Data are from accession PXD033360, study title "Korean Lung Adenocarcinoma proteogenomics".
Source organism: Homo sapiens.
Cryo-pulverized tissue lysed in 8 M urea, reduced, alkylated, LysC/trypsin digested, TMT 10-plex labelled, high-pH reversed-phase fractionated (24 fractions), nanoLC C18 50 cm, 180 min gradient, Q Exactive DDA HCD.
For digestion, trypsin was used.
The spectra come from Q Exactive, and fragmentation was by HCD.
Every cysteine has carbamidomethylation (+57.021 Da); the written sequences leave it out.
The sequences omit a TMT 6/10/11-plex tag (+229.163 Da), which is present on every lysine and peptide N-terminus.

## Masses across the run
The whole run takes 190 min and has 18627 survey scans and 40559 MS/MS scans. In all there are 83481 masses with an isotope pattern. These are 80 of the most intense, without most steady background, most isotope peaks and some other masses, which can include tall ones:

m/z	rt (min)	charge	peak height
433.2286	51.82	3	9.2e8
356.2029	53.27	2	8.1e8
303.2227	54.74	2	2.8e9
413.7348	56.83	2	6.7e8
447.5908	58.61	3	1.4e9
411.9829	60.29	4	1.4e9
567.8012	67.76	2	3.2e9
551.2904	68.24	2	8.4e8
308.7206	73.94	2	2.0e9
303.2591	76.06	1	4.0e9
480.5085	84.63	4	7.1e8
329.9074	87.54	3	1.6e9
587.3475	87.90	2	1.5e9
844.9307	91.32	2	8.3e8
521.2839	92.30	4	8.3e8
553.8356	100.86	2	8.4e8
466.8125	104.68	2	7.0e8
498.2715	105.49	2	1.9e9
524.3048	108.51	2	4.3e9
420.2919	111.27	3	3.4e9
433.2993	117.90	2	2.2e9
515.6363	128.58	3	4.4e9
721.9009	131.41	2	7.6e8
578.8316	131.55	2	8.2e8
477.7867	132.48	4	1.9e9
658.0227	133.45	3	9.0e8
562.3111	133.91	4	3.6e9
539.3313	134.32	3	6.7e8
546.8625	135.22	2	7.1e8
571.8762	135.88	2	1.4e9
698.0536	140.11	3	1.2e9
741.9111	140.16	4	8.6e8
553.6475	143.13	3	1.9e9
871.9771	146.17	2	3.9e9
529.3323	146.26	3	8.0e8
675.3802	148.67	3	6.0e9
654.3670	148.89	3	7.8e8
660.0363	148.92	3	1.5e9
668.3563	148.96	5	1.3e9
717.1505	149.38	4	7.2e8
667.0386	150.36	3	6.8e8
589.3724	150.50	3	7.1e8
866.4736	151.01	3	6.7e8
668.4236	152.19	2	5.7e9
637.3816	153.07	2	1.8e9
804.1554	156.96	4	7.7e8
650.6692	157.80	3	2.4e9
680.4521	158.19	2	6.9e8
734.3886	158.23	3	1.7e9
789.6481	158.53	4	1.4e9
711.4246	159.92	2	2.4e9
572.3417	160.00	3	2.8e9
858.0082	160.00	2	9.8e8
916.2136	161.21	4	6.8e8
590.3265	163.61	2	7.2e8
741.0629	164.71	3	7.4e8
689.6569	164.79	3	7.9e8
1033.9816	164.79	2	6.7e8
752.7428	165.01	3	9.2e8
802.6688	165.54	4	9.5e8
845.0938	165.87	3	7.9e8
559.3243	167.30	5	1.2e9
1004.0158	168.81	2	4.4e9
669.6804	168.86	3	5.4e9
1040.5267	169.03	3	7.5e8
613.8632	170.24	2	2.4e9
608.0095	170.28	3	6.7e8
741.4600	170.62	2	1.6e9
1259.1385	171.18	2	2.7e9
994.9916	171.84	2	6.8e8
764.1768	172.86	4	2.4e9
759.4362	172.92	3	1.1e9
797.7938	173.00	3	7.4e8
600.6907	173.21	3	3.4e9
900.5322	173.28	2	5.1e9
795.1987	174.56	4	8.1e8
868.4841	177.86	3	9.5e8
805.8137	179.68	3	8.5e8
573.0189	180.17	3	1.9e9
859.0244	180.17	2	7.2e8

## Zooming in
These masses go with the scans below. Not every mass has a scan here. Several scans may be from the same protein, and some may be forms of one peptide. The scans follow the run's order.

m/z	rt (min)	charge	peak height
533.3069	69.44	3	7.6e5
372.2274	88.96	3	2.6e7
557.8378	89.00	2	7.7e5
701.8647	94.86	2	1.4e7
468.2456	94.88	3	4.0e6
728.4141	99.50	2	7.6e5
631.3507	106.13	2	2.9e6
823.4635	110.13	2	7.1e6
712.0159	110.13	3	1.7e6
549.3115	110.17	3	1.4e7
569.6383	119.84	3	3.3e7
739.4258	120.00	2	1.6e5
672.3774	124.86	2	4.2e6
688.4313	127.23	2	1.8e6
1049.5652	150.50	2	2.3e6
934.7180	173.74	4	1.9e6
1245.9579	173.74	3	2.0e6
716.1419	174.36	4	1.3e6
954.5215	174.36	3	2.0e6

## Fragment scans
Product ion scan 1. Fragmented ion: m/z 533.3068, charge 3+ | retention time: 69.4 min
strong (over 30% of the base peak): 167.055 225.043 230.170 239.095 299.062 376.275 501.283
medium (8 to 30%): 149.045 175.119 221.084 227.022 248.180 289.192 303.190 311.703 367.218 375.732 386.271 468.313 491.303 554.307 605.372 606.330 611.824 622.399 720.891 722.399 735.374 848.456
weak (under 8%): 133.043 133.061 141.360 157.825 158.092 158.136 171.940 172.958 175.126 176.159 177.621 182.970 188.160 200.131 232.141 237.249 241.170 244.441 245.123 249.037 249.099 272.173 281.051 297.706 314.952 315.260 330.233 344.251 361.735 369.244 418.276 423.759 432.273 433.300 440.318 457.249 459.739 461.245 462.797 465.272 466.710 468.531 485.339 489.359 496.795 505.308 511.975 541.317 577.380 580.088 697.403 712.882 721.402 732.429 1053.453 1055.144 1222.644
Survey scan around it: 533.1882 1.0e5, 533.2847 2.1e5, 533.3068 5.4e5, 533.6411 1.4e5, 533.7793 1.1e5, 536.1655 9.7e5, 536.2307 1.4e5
Annotation: cleaved tag (230.170); y1 (376.275); b4²⁺ (375.732); b4-NH3²⁺ (367.218); b3-NH3 (605.372); y3 (606.330); b2-NH3 (468.313); y2 (491.303); y4 (735.374); b7²⁺ (554.307); b3 (622.399); b3²⁺ (311.703); b1 (386.271); y5 (848.456); b3-NH3²⁺ (303.190); b8²⁺ (611.824); b2 (485.339); b5²⁺ (432.273); b6²⁺ (496.795); b8 (1222.644); b5-NH3²⁺ (423.759)
Possible peptides:
* RVHQLEDDK 0.99

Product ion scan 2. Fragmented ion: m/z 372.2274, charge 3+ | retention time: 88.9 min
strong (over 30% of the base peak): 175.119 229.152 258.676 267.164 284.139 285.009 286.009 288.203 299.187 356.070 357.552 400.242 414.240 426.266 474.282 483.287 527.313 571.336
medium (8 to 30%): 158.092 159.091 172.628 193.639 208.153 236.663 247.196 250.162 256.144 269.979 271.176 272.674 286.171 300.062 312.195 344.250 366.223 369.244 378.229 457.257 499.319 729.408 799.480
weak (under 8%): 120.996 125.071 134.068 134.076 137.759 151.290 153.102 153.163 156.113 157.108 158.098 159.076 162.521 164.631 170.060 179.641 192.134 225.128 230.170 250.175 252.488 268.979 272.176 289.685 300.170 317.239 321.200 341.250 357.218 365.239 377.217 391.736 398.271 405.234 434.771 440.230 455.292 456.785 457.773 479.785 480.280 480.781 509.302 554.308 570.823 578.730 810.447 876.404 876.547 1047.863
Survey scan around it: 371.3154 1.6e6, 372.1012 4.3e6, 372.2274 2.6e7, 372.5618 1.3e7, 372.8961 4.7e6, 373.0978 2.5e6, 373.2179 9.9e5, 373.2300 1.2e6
Annotation: y1 (175.119); y3 (474.282); y4 (571.336); y2 (288.203); b2-NH3 (426.266); b3-NH3 (527.313); b5²⁺ (414.240); int PW (284.139); b1²⁺ (193.639); y1-NH3 (158.092); int PW-CO (256.144); y4²⁺ (286.171); parent-H2O³⁺ (366.223); imm. W (159.091); b4-H2O²⁺ (312.195); y2-NH3 (271.176); b3²⁺ (272.674); y3-NH3 (457.257); y6 (729.408); b4²⁺ (321.200); cleaved tag (230.170); int WL-CO (272.176); y4-NH3 (554.308); b5-H2O²⁺ (405.234); int WL (300.170); b5-NH3 (810.447); y1-H2O (157.108); int GT (159.076)
Possible peptides:
* RGTPWLR 0.98

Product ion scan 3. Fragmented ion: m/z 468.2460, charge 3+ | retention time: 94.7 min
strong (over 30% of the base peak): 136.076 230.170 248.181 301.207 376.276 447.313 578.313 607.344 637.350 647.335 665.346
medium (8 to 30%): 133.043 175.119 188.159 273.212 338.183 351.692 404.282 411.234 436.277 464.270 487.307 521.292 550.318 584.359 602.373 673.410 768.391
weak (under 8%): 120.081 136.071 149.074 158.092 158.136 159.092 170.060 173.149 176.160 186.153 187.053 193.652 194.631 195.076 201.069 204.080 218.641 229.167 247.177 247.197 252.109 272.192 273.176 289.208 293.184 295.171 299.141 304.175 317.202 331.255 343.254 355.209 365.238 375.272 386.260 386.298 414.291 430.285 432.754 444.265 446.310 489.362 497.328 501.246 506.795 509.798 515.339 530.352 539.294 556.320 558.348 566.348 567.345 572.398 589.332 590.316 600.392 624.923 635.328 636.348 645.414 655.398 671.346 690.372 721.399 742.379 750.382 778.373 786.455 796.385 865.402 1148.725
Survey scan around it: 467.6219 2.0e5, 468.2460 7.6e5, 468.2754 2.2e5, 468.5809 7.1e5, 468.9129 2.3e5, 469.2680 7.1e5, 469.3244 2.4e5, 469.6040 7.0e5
Annotation: cleaved tag (230.170); y2 (447.313); y1 (376.276); b5 (665.346); b4 (578.313); y3 (607.344); a5 (637.350); imm. Y (136.076); b1 (301.207); b5-H2O (647.335); b3 (521.292); imm. C(cam) (133.043); b2 (464.270); a1 (273.212); a4 (550.318); a6 (768.391); a2 (436.277); y3²⁺ (304.175); y2-NH3 (430.285); y6-NH3 (865.402); b6 (796.385); b6-H2O (778.373); y3-NH3 (590.316); y3-H2O (589.332)
Possible peptides:
* AYGGSMCAK 0.99

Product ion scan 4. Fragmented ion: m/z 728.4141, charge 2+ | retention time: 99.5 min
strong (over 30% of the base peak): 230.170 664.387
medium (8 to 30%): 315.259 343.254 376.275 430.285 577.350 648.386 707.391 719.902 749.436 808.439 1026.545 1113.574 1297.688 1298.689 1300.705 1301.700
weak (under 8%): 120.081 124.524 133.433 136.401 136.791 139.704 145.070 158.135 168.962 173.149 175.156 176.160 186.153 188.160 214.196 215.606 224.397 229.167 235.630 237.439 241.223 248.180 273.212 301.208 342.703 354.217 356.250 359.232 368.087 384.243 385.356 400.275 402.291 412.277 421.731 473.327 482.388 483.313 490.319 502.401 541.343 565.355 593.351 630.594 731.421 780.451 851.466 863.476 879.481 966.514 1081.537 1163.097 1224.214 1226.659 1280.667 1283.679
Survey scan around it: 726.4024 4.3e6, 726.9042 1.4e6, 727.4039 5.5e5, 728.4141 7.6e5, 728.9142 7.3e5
Annotation: cleaved tag (230.170); y1 (376.275); b1 (343.254); b2 (430.285); a1 (315.259); y3 (577.350); b4 (707.391); y4 (648.386); y8 (1113.574); y7 (1026.545); y5 (749.436); b5 (808.439); parent-NH3²⁺ (719.902); b6 (879.481); y6 (863.476); b3 (593.351); y2 (490.319); a2 (402.291); b7 (966.514); a3 (565.355); y5-H2O (731.421); b2-H2O (412.277)
Possible peptides:
* LSYNTASNK 0.99

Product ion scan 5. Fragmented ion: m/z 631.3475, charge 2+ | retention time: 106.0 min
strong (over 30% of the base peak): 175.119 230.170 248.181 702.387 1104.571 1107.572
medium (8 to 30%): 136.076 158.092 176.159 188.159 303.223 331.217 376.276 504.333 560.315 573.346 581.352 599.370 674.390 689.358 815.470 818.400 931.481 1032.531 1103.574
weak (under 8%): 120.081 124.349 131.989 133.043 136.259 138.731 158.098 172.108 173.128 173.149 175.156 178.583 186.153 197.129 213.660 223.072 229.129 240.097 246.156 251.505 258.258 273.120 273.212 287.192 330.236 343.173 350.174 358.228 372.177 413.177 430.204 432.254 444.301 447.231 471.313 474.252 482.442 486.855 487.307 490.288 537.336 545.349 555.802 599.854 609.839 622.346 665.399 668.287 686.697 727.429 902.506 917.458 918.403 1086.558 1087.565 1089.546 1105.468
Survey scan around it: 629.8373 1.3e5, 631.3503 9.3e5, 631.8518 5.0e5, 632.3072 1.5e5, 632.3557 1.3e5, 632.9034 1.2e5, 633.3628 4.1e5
Annotation: cleaved tag (230.170); y1 (175.119); b4 (702.387); b3 (573.346); b1 (331.217); y1-NH3 (158.092); b5 (815.470); y5 (560.315); y8 (931.481); y6 (689.358); a4 (674.390); y7 (818.400); a1 (303.223); parent-H2O²⁺ (622.346); y3-NH3 (343.173); y2-NH3 (229.129); b6 (902.506); b2 (444.301); y4-NH3 (430.204); int IEE (372.177); y4 (447.231); a3 (545.349); y2 (246.156); int SNA (273.120)
Possible peptides:
* TIEELSNAR 0.90

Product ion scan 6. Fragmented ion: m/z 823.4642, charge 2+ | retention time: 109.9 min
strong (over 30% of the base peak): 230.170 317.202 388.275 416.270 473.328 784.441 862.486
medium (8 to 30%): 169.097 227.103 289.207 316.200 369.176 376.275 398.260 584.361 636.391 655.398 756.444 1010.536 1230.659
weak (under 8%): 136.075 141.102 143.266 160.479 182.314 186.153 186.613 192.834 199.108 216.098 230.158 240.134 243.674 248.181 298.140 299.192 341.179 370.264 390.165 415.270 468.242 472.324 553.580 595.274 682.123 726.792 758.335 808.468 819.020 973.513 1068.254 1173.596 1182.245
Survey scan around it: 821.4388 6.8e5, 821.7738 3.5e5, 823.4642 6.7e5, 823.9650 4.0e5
Annotation: y2 (473.328); b1 (317.202); b2 (416.270); y5 (862.486); cleaved tag (230.170); a2 (388.275); b6 (784.441); y3 (636.391); y9 (1230.659); b5 (655.398); b8 (1010.536); int EP (227.103); b4 (584.361); y1 (376.275); a1 (289.207); int PAAE (369.176); a6 (756.444); b2-H2O (398.260); int PA (169.097); b9 (1173.596); int PAA (240.134); int PAAEPE (595.274); imm. Y (136.075); y6-H2O (973.513); int PEY (390.165); int EP-CO (199.108); int AEP (298.140); int PA-CO (141.102)
Possible peptides:
* SVPAAEPEYPK 0.99

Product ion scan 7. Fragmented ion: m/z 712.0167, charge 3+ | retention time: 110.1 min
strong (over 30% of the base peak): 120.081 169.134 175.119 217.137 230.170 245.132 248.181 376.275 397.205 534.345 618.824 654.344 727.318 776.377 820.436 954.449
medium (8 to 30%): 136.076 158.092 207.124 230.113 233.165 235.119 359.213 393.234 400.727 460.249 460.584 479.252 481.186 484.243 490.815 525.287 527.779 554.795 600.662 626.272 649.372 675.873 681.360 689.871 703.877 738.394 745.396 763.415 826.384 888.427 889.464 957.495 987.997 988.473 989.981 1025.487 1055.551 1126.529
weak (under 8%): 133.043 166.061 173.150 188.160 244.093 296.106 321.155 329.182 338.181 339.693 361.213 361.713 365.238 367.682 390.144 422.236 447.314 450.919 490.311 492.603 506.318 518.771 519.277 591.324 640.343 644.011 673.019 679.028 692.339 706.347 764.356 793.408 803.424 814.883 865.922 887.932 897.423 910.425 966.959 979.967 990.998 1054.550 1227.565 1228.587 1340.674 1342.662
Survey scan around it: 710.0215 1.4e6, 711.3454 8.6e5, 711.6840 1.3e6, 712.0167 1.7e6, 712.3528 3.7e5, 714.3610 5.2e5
Annotation: none made
Possible peptides: unidentified

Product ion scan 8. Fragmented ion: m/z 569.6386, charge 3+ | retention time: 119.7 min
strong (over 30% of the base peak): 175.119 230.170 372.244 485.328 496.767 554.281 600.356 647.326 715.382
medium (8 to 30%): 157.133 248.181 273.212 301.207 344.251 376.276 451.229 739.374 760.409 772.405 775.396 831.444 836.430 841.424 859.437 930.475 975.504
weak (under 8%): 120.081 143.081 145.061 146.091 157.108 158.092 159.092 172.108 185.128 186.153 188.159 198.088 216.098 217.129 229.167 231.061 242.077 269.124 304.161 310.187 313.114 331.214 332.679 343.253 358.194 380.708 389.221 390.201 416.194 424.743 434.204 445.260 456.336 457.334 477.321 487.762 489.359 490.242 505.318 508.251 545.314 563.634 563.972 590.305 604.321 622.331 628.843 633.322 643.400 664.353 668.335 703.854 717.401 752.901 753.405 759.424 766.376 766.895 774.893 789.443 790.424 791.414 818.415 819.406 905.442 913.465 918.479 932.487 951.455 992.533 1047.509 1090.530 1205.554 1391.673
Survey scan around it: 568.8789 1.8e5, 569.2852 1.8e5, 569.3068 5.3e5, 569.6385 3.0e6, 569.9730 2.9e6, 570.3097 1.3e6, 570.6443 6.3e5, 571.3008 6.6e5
Annotation: y9²⁺ (496.767); y1 (175.119); y5-NH3 (647.326); b4 (600.356); cleaved tag (230.170); b2 (372.244); y10²⁺ (554.281); b5 (715.382); b3 (485.328); y6-NH3 (760.409); b6 (772.405); y7-NH3 (831.444); b1 (301.207); b7 (859.437); b7-H2O (841.424); b8 (930.475); a1 (273.212); int AL-CO (157.133); a2 (344.251); y3 (451.229); y9-NH3 (975.504); y11-NH3 (1205.554); int GSA-H2O (198.088); y1-NH3 (158.092); y10-NH3 (1090.530); b13²⁺ (766.895); int DD (231.061); y9-H2O²⁺ (487.762); y4-NH3 (590.305); y13²⁺ (703.854); imm. F (120.081); y2 (304.161); y8-NH3 (918.479); y9 (992.533); y6-H2O (759.424); y5 (664.353); y5²⁺ (332.679); int AL (185.128); int GS (145.061); y3-NH3 (434.204); a3 (457.334); y6²⁺ (389.221); b11²⁺ (628.843); y12²⁺ (668.335); parent-H2O³⁺ (563.634); int GSA (216.098); y6-NH3²⁺ (380.708); y7²⁺ (424.743); y1-H2O (157.108); int GRFE (490.242)
Possible peptides:
* AALDDGSALGRFER 0.99

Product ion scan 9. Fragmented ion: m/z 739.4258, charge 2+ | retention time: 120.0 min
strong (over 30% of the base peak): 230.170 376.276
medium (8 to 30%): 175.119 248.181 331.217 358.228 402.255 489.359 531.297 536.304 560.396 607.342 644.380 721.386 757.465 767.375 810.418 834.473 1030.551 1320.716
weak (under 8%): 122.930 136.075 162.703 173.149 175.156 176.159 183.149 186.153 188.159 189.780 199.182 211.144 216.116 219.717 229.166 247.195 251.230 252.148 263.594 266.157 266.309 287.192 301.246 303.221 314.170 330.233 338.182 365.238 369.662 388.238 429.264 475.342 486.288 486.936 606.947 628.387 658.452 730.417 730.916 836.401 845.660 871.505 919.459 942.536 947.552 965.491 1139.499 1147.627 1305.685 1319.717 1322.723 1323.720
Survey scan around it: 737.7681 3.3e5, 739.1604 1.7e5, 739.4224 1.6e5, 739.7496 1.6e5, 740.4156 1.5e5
Annotation: cleaved tag (230.170); y1 (376.276); b3 (531.297); b4 (644.380); y4 (721.386); b1 (331.217); y3 (607.342); b2 (402.255); y2 (536.304); y5 (834.473); b5 (757.465); y6 (947.552); b7 (942.536); parent-NH3²⁺ (730.916); y8 (1147.627); parent-H2O²⁺ (730.417); b6 (871.505); int AEL (314.170); a1 (303.221)
Possible peptides:
* TAELLNACK 0.99

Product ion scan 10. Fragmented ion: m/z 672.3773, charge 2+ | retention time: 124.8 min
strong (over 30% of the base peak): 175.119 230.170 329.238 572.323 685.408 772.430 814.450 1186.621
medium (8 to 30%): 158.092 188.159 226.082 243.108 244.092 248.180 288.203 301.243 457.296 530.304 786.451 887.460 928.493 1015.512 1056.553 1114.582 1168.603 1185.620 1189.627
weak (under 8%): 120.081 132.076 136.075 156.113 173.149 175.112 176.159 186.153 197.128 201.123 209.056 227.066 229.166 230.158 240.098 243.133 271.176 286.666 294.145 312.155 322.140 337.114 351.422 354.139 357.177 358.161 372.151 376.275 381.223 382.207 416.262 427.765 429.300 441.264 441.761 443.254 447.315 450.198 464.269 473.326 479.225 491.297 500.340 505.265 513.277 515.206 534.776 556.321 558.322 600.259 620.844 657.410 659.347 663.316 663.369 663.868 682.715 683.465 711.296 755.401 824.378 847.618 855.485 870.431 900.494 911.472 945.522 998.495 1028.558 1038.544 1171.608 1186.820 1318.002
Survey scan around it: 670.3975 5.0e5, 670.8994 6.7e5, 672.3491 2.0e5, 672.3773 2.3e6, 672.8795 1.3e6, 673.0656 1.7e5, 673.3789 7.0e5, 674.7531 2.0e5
Annotation: cleaved tag (230.170); b3 (572.323); y6 (772.430); y1 (175.119); b1 (329.238); b4 (685.408); b5 (814.450); a1 (301.243); y4 (530.304); y8 (1015.512); b6 (928.493); b7 (1056.553); b2 (457.296); y1-NH3 (158.092); y7 (887.460); int NQ (243.108); int QD (244.092); a5 (786.451); y2 (288.203); parent-NH3²⁺ (663.868); y8-NH3 (998.495); y5 (659.347); a7 (1028.558); y4-NH3 (513.277); y2-NH3 (271.176); y3 (416.262); y6-NH3 (755.401); int LE (243.133); int QDL (357.177); a6 (900.494); y7-NH3 (870.431); b7-H2O (1038.544); int ENQ (372.151); parent-H2O²⁺ (663.369); int ENQ-H2O (354.139); int DLE (358.161); b6-NH3 (911.472); a4 (657.410); a2 (429.300)
Possible peptides:
* VQDLENQLR 0.99

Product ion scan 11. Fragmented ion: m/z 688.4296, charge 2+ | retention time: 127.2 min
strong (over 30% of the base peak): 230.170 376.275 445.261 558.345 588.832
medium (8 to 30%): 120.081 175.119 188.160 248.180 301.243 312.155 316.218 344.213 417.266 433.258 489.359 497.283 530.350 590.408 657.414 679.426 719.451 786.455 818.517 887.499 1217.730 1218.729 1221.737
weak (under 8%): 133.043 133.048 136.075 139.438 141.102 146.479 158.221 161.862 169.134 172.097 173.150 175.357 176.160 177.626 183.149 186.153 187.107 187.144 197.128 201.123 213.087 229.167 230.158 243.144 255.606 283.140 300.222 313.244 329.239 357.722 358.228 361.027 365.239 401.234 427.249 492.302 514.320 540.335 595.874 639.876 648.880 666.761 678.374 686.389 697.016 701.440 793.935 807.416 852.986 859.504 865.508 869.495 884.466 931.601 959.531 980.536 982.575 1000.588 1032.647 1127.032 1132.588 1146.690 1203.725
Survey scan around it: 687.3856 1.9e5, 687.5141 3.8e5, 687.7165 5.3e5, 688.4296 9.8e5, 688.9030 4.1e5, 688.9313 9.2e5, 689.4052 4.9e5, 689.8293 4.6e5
Annotation: cleaved tag (230.170); y1 (376.275); b2 (445.261); b3 (558.345); b1 (344.213); b4 (657.414); b5 (786.455); y3 (590.408); y5 (818.517); y2 (489.359); y4 (719.451); b6 (887.499); a2 (417.266); a3 (530.350); parent-H2O²⁺ (679.426); a1 (316.218); y7 (1032.647); y4-H2O (701.440); y6 (931.601); b7 (1000.588); b3-H2O (540.335); b7-H2O (982.575); a6 (859.504); b2-H2O (427.249); b6-H2O (869.495)
Possible peptides:
* NTIVETLK 0.99

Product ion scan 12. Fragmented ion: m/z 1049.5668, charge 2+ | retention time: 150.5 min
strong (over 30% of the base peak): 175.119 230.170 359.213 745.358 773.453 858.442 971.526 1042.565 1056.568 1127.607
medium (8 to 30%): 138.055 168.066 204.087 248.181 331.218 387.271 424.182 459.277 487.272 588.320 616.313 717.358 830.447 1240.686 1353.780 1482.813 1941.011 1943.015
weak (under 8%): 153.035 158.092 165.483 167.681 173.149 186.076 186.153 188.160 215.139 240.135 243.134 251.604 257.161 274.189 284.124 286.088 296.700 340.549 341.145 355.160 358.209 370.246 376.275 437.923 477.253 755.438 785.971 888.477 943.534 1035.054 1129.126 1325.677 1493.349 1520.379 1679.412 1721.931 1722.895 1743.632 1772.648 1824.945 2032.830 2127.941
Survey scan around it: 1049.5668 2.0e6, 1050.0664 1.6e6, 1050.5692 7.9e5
Annotation: y7 (773.453); b4 (745.358); b5 (858.442); b6 (971.526); b7 (1042.565); y10 (1056.568); cleaved tag (230.170); b1 (359.213); y1 (175.119); y11 (1127.607); b3 (616.313); y12 (1240.686); y3 (387.271); a4 (717.358); a3 (588.320); b2 (487.272); y13 (1353.780); a1 (331.218); a5 (830.447); a2 (459.277); y14 (1482.813); int PAD (284.124); a6 (943.534); b10 (1325.677); y7-H2O (755.438); y8 (888.477); y16-NH3 (1722.895); b15 (1824.945); y2-NH3 (257.161); int PADG (341.145); int APAD (355.160); y1-NH3 (158.092); y3-NH3 (370.246); y2 (274.189); int APA (240.135); int EL (243.134); int EL-CO (215.139)
Possible peptides:
* EQEELLAPADGTVELVR 0.99

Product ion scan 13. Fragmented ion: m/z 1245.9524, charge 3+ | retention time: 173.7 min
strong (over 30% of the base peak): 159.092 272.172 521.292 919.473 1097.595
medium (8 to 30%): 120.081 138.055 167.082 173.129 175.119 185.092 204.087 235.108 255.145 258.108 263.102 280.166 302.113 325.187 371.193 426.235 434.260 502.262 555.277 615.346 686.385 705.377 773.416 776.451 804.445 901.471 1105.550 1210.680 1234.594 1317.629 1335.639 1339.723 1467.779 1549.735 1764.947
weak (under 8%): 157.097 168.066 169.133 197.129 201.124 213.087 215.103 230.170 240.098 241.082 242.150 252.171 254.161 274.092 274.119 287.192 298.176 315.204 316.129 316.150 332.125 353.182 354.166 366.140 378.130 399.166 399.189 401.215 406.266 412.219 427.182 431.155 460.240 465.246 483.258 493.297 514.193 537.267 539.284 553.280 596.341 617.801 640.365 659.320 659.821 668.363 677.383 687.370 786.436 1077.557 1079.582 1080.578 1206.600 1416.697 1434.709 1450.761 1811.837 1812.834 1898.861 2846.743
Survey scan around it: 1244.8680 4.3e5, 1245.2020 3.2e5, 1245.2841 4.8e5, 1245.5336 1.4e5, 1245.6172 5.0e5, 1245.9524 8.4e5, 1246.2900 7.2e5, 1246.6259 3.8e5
Annotation: y10 (1097.595); b7 (919.473); y2 (272.172); b3 (521.292); imm. W (159.092); b6 (804.445); y16 (1764.947); b5 (705.377); b9 (1234.594); y11 (1210.680); b2 (434.260); b8 (1105.550); y13 (1467.779); int SP-H2O (167.082); int SP (185.092); y1 (175.119); int PVQ (325.187); int IQE (371.193); y4 (502.262); int PSIQ (426.235); a6 (776.451); y8 (901.471); int PSIQE (555.277); y7 (773.416); y2-NH3 (255.145); b12 (1549.735); y12 (1339.723); int QE (258.108); b10-H2O (1317.629); b10 (1335.639); int DF (263.102); int DW (302.113); int FS (235.108); int PSI-H2O (280.166); y5 (615.346); y6 (686.385); imm. F (120.081); int TV-CO (173.129); cleaved tag (230.170); int PSI (298.176); int PVQSA (483.258); a2 (406.266); b1 (287.192); y13-NH3 (1450.761); int PSVD (399.189); int PV-CO (169.133); b11 (1434.709); int DW-CO (274.119); b5-H2O (687.370); int TV (201.124); y10-NH3 (1080.578); a3 (493.297); int PV (197.129); b11-H2O (1416.697); int TVD (316.150); int IQE-H2O (353.182); int PSIQEL (668.363); int PVQSAI (596.341); a5 (677.383); b14 M+1 (1812.834); y3 (401.215); int SP-CO (157.097); a9 (1206.600); int IQ (242.150); int WE (316.129); b15 (1898.861); a8 (1077.557); y10-H2O (1079.582); int QE-H2O (240.098); b14 (1811.837); b6-H2O (786.436); int VD (215.103); y2-H2O (254.161); int DFD (378.130); int PVQS (412.219); int DWE (431.155)
Possible peptides:
* GFSPSVDWETVDFDSAPSIQELPVQSAITEPR with an M+2 precursor 0.99

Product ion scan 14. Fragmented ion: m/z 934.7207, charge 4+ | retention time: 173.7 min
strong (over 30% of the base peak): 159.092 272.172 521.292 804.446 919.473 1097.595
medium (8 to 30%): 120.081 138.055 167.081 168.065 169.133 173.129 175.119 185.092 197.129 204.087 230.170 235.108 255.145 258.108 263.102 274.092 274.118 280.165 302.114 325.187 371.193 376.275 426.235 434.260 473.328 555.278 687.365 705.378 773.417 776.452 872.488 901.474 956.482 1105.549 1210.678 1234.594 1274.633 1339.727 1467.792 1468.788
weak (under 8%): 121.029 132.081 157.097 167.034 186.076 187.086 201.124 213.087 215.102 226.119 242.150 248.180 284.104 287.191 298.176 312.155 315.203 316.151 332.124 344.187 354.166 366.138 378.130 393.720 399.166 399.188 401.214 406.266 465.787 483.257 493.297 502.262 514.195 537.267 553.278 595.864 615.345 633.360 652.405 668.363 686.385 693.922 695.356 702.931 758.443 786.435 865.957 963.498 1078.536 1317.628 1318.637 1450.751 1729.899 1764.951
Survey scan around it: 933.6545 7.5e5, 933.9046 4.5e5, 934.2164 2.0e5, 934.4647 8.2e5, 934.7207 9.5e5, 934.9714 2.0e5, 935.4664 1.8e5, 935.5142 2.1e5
Annotation: b7 (919.473); y10 (1097.595); imm. W (159.092); y2 (272.172); b3 (521.292); b6 (804.446); b5 (705.378); y8 (901.474); y7 (773.417); y11 (1210.678); b9 (1234.594); int PV-CO (169.133); b8 (1105.549); int PSIQ (426.235); cleaved tag (230.170); a6 (776.452); int QE (258.108); int SP-H2O (167.081); int PVQ (325.187); int SP (185.092); imm. F (120.081); y1 (175.119); int DW (302.114); int TV-CO (173.129); int IQE (371.193); int PSIQE (555.278); y13 M+1 (1468.788); b2 (434.260); int FS (235.108); int DW-CO (274.118); y2-NH3 (255.145); int PSI-H2O (280.165); b5-H2O (687.365); int DF (263.102); int PV (197.129); y13 (1467.792); y12 (1339.727); y4 (502.262); y16 (1764.951); b10-H2O M+1 (1318.637); b10-H2O (1317.628); y5 (615.345); int TVD (316.151); int PSI (298.176); y6 (686.385); int PSVD (399.188); b1 (287.191); int PVQSA (483.257); b6-H2O (786.435); int VD (215.102); a3 (493.297); int TV (201.124); int SP-CO (157.097); y3 (401.214); int PSIQEL (668.363); y13-NH3 (1450.751); a2 (406.266); int DFD (378.130); int IQ (242.150)
Possible peptides:
* GFSPSVDWETVDFDSAPSIQELPVQSAITEPR with an M+2 precursor 0.99

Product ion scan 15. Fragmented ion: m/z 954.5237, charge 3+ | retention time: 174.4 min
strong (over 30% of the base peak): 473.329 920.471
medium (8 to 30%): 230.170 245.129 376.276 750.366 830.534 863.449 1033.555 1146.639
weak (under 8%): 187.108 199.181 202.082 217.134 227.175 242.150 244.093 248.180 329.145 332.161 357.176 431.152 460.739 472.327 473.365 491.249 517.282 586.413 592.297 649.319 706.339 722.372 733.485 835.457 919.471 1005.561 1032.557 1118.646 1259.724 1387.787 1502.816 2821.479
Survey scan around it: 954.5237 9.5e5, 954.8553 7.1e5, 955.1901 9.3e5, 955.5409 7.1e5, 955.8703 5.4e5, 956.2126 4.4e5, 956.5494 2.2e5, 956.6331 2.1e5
Annotation: y2 (473.329); b7 (920.471); b8 (1033.555); b9 (1146.639); y1 (376.276); cleaved tag (230.170); y5 (830.534); b5 (750.366); b6 (863.449); int PF (245.129); a8 (1005.561); int PF-CO (217.134); b10 (1259.724); y3 (586.413); int LQD (357.176); int QD (244.093); b12 (1502.816); b4 (649.319); a5 (722.372); b2 (491.249); int NDNS (431.152); int LQ (242.150); a6 (835.457); int II-CO (199.181); b11 (1387.787); int SPF (332.161); b3 (592.297); int NS (202.082); int II (227.175); y4 (733.485); int DVN (329.145); a9 (1118.646)
Possible peptides:
* TCTGTLGIILQDVNDNSPFIPK 0.98

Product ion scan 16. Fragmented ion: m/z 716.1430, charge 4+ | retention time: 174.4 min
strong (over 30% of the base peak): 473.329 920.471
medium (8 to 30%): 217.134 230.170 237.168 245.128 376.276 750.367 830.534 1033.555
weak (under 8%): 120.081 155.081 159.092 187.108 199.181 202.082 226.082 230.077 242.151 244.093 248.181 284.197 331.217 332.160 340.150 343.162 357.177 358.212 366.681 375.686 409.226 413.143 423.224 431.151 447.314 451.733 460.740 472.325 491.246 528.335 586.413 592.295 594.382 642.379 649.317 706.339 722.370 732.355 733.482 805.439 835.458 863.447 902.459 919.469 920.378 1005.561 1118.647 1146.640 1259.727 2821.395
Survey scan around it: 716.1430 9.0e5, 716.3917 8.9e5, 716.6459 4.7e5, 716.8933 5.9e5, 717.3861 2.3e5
The same neutral mass as scan 15, at another charge and at about the same time. Shared peaks include scan 15's b8, b9, b10, y1, y2, y3, y4 and y5.
Annotation: y2 (473.329); b7 (920.471); b8 (1033.555); y1 (376.276); cleaved tag (230.170); b5 (750.367); int PF (245.128); int PF-CO (217.134); y2²⁺ (237.168); y5 (830.534); b6 (863.447); b9 (1146.640); y3 (586.413); b5-H2O (732.355); int LQD (357.177); b4 (649.317); a8 (1005.561); imm. F (120.081); b10 (1259.727); int QD (244.093); a5 (722.370); y4 (733.482); int NS (202.082); int PFI (358.212); b3 (592.295); int ND (230.077); b2 (491.246); a6 (835.458); b1 (331.217); int LQ (242.151); int QDV (343.162); b7-H2O (902.459); a9 (1118.647); int NDNS (431.151); int LGI (284.197); int SPF (332.160)
Possible peptides:
* TCTGTLGIILQDVNDNSPFIPK 0.99

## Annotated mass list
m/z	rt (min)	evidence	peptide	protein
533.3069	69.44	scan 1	RVHQLEDDK	TRIP11
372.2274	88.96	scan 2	RGTPWLR	TYMP
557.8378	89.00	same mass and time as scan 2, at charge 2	RGTPWLR	TYMP
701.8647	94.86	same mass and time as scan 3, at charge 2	AYGGSMCAK	RPL34
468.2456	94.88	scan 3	AYGGSMCAK	RPL34
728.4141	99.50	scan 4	LSYNTASNK	RPL34
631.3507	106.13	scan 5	TIEELSNAR	TRIP11
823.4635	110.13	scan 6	SVPAAEPEYPK	AK2
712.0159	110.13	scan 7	unknown	-
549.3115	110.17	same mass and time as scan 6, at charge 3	SVPAAEPEYPK	AK2
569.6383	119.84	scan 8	AALDDGSALGRFER	TYMP
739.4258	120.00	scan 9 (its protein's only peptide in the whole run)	TAELLNACK	DARS2 (rests on one peptide)
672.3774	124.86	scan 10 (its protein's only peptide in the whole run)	VQDLENQLR	GULP1 (rests on one peptide)
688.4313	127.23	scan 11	NTIVETLK	TRIP11
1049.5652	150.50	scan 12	EQEELLAPADGTVELVR	TYMP
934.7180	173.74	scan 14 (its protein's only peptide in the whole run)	GFSPSVDWETVDFDSAPSIQELPVQSAITEPR with an M+2 precursor	SUOX (rests on one peptide)
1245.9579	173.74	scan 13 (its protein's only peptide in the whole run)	GFSPSVDWETVDFDSAPSIQELPVQSAITEPR with an M+2 precursor	SUOX (rests on one peptide)
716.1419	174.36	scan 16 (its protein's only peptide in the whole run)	TCTGTLGIILQDVNDNSPFIPK	DSC2 (rests on one peptide)
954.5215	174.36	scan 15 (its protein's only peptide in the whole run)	TCTGTLGIILQDVNDNSPFIPK	DSC2 (rests on one peptide)

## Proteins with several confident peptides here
- Scans 1, 5 and 11: 3 peptides of Thyroid receptor-interacting protein 11 (TRIP11, Q15643). These scans cover residues 542-550, 708-715 and 742-750 of its 1979 residues.
- Scans 2, 8 and 12: 3 peptides of Thymidine phosphorylase (TYMP, P19971). These scans cover residues 332-345, 377-393 and 433-439 of its 482 residues.
- Scans 3 and 4: 2 peptides of Large ribosomal subunit protein eL34 (RPL34, P49207). These scans cover residues 11-19 and 77-85 of its 117 residues.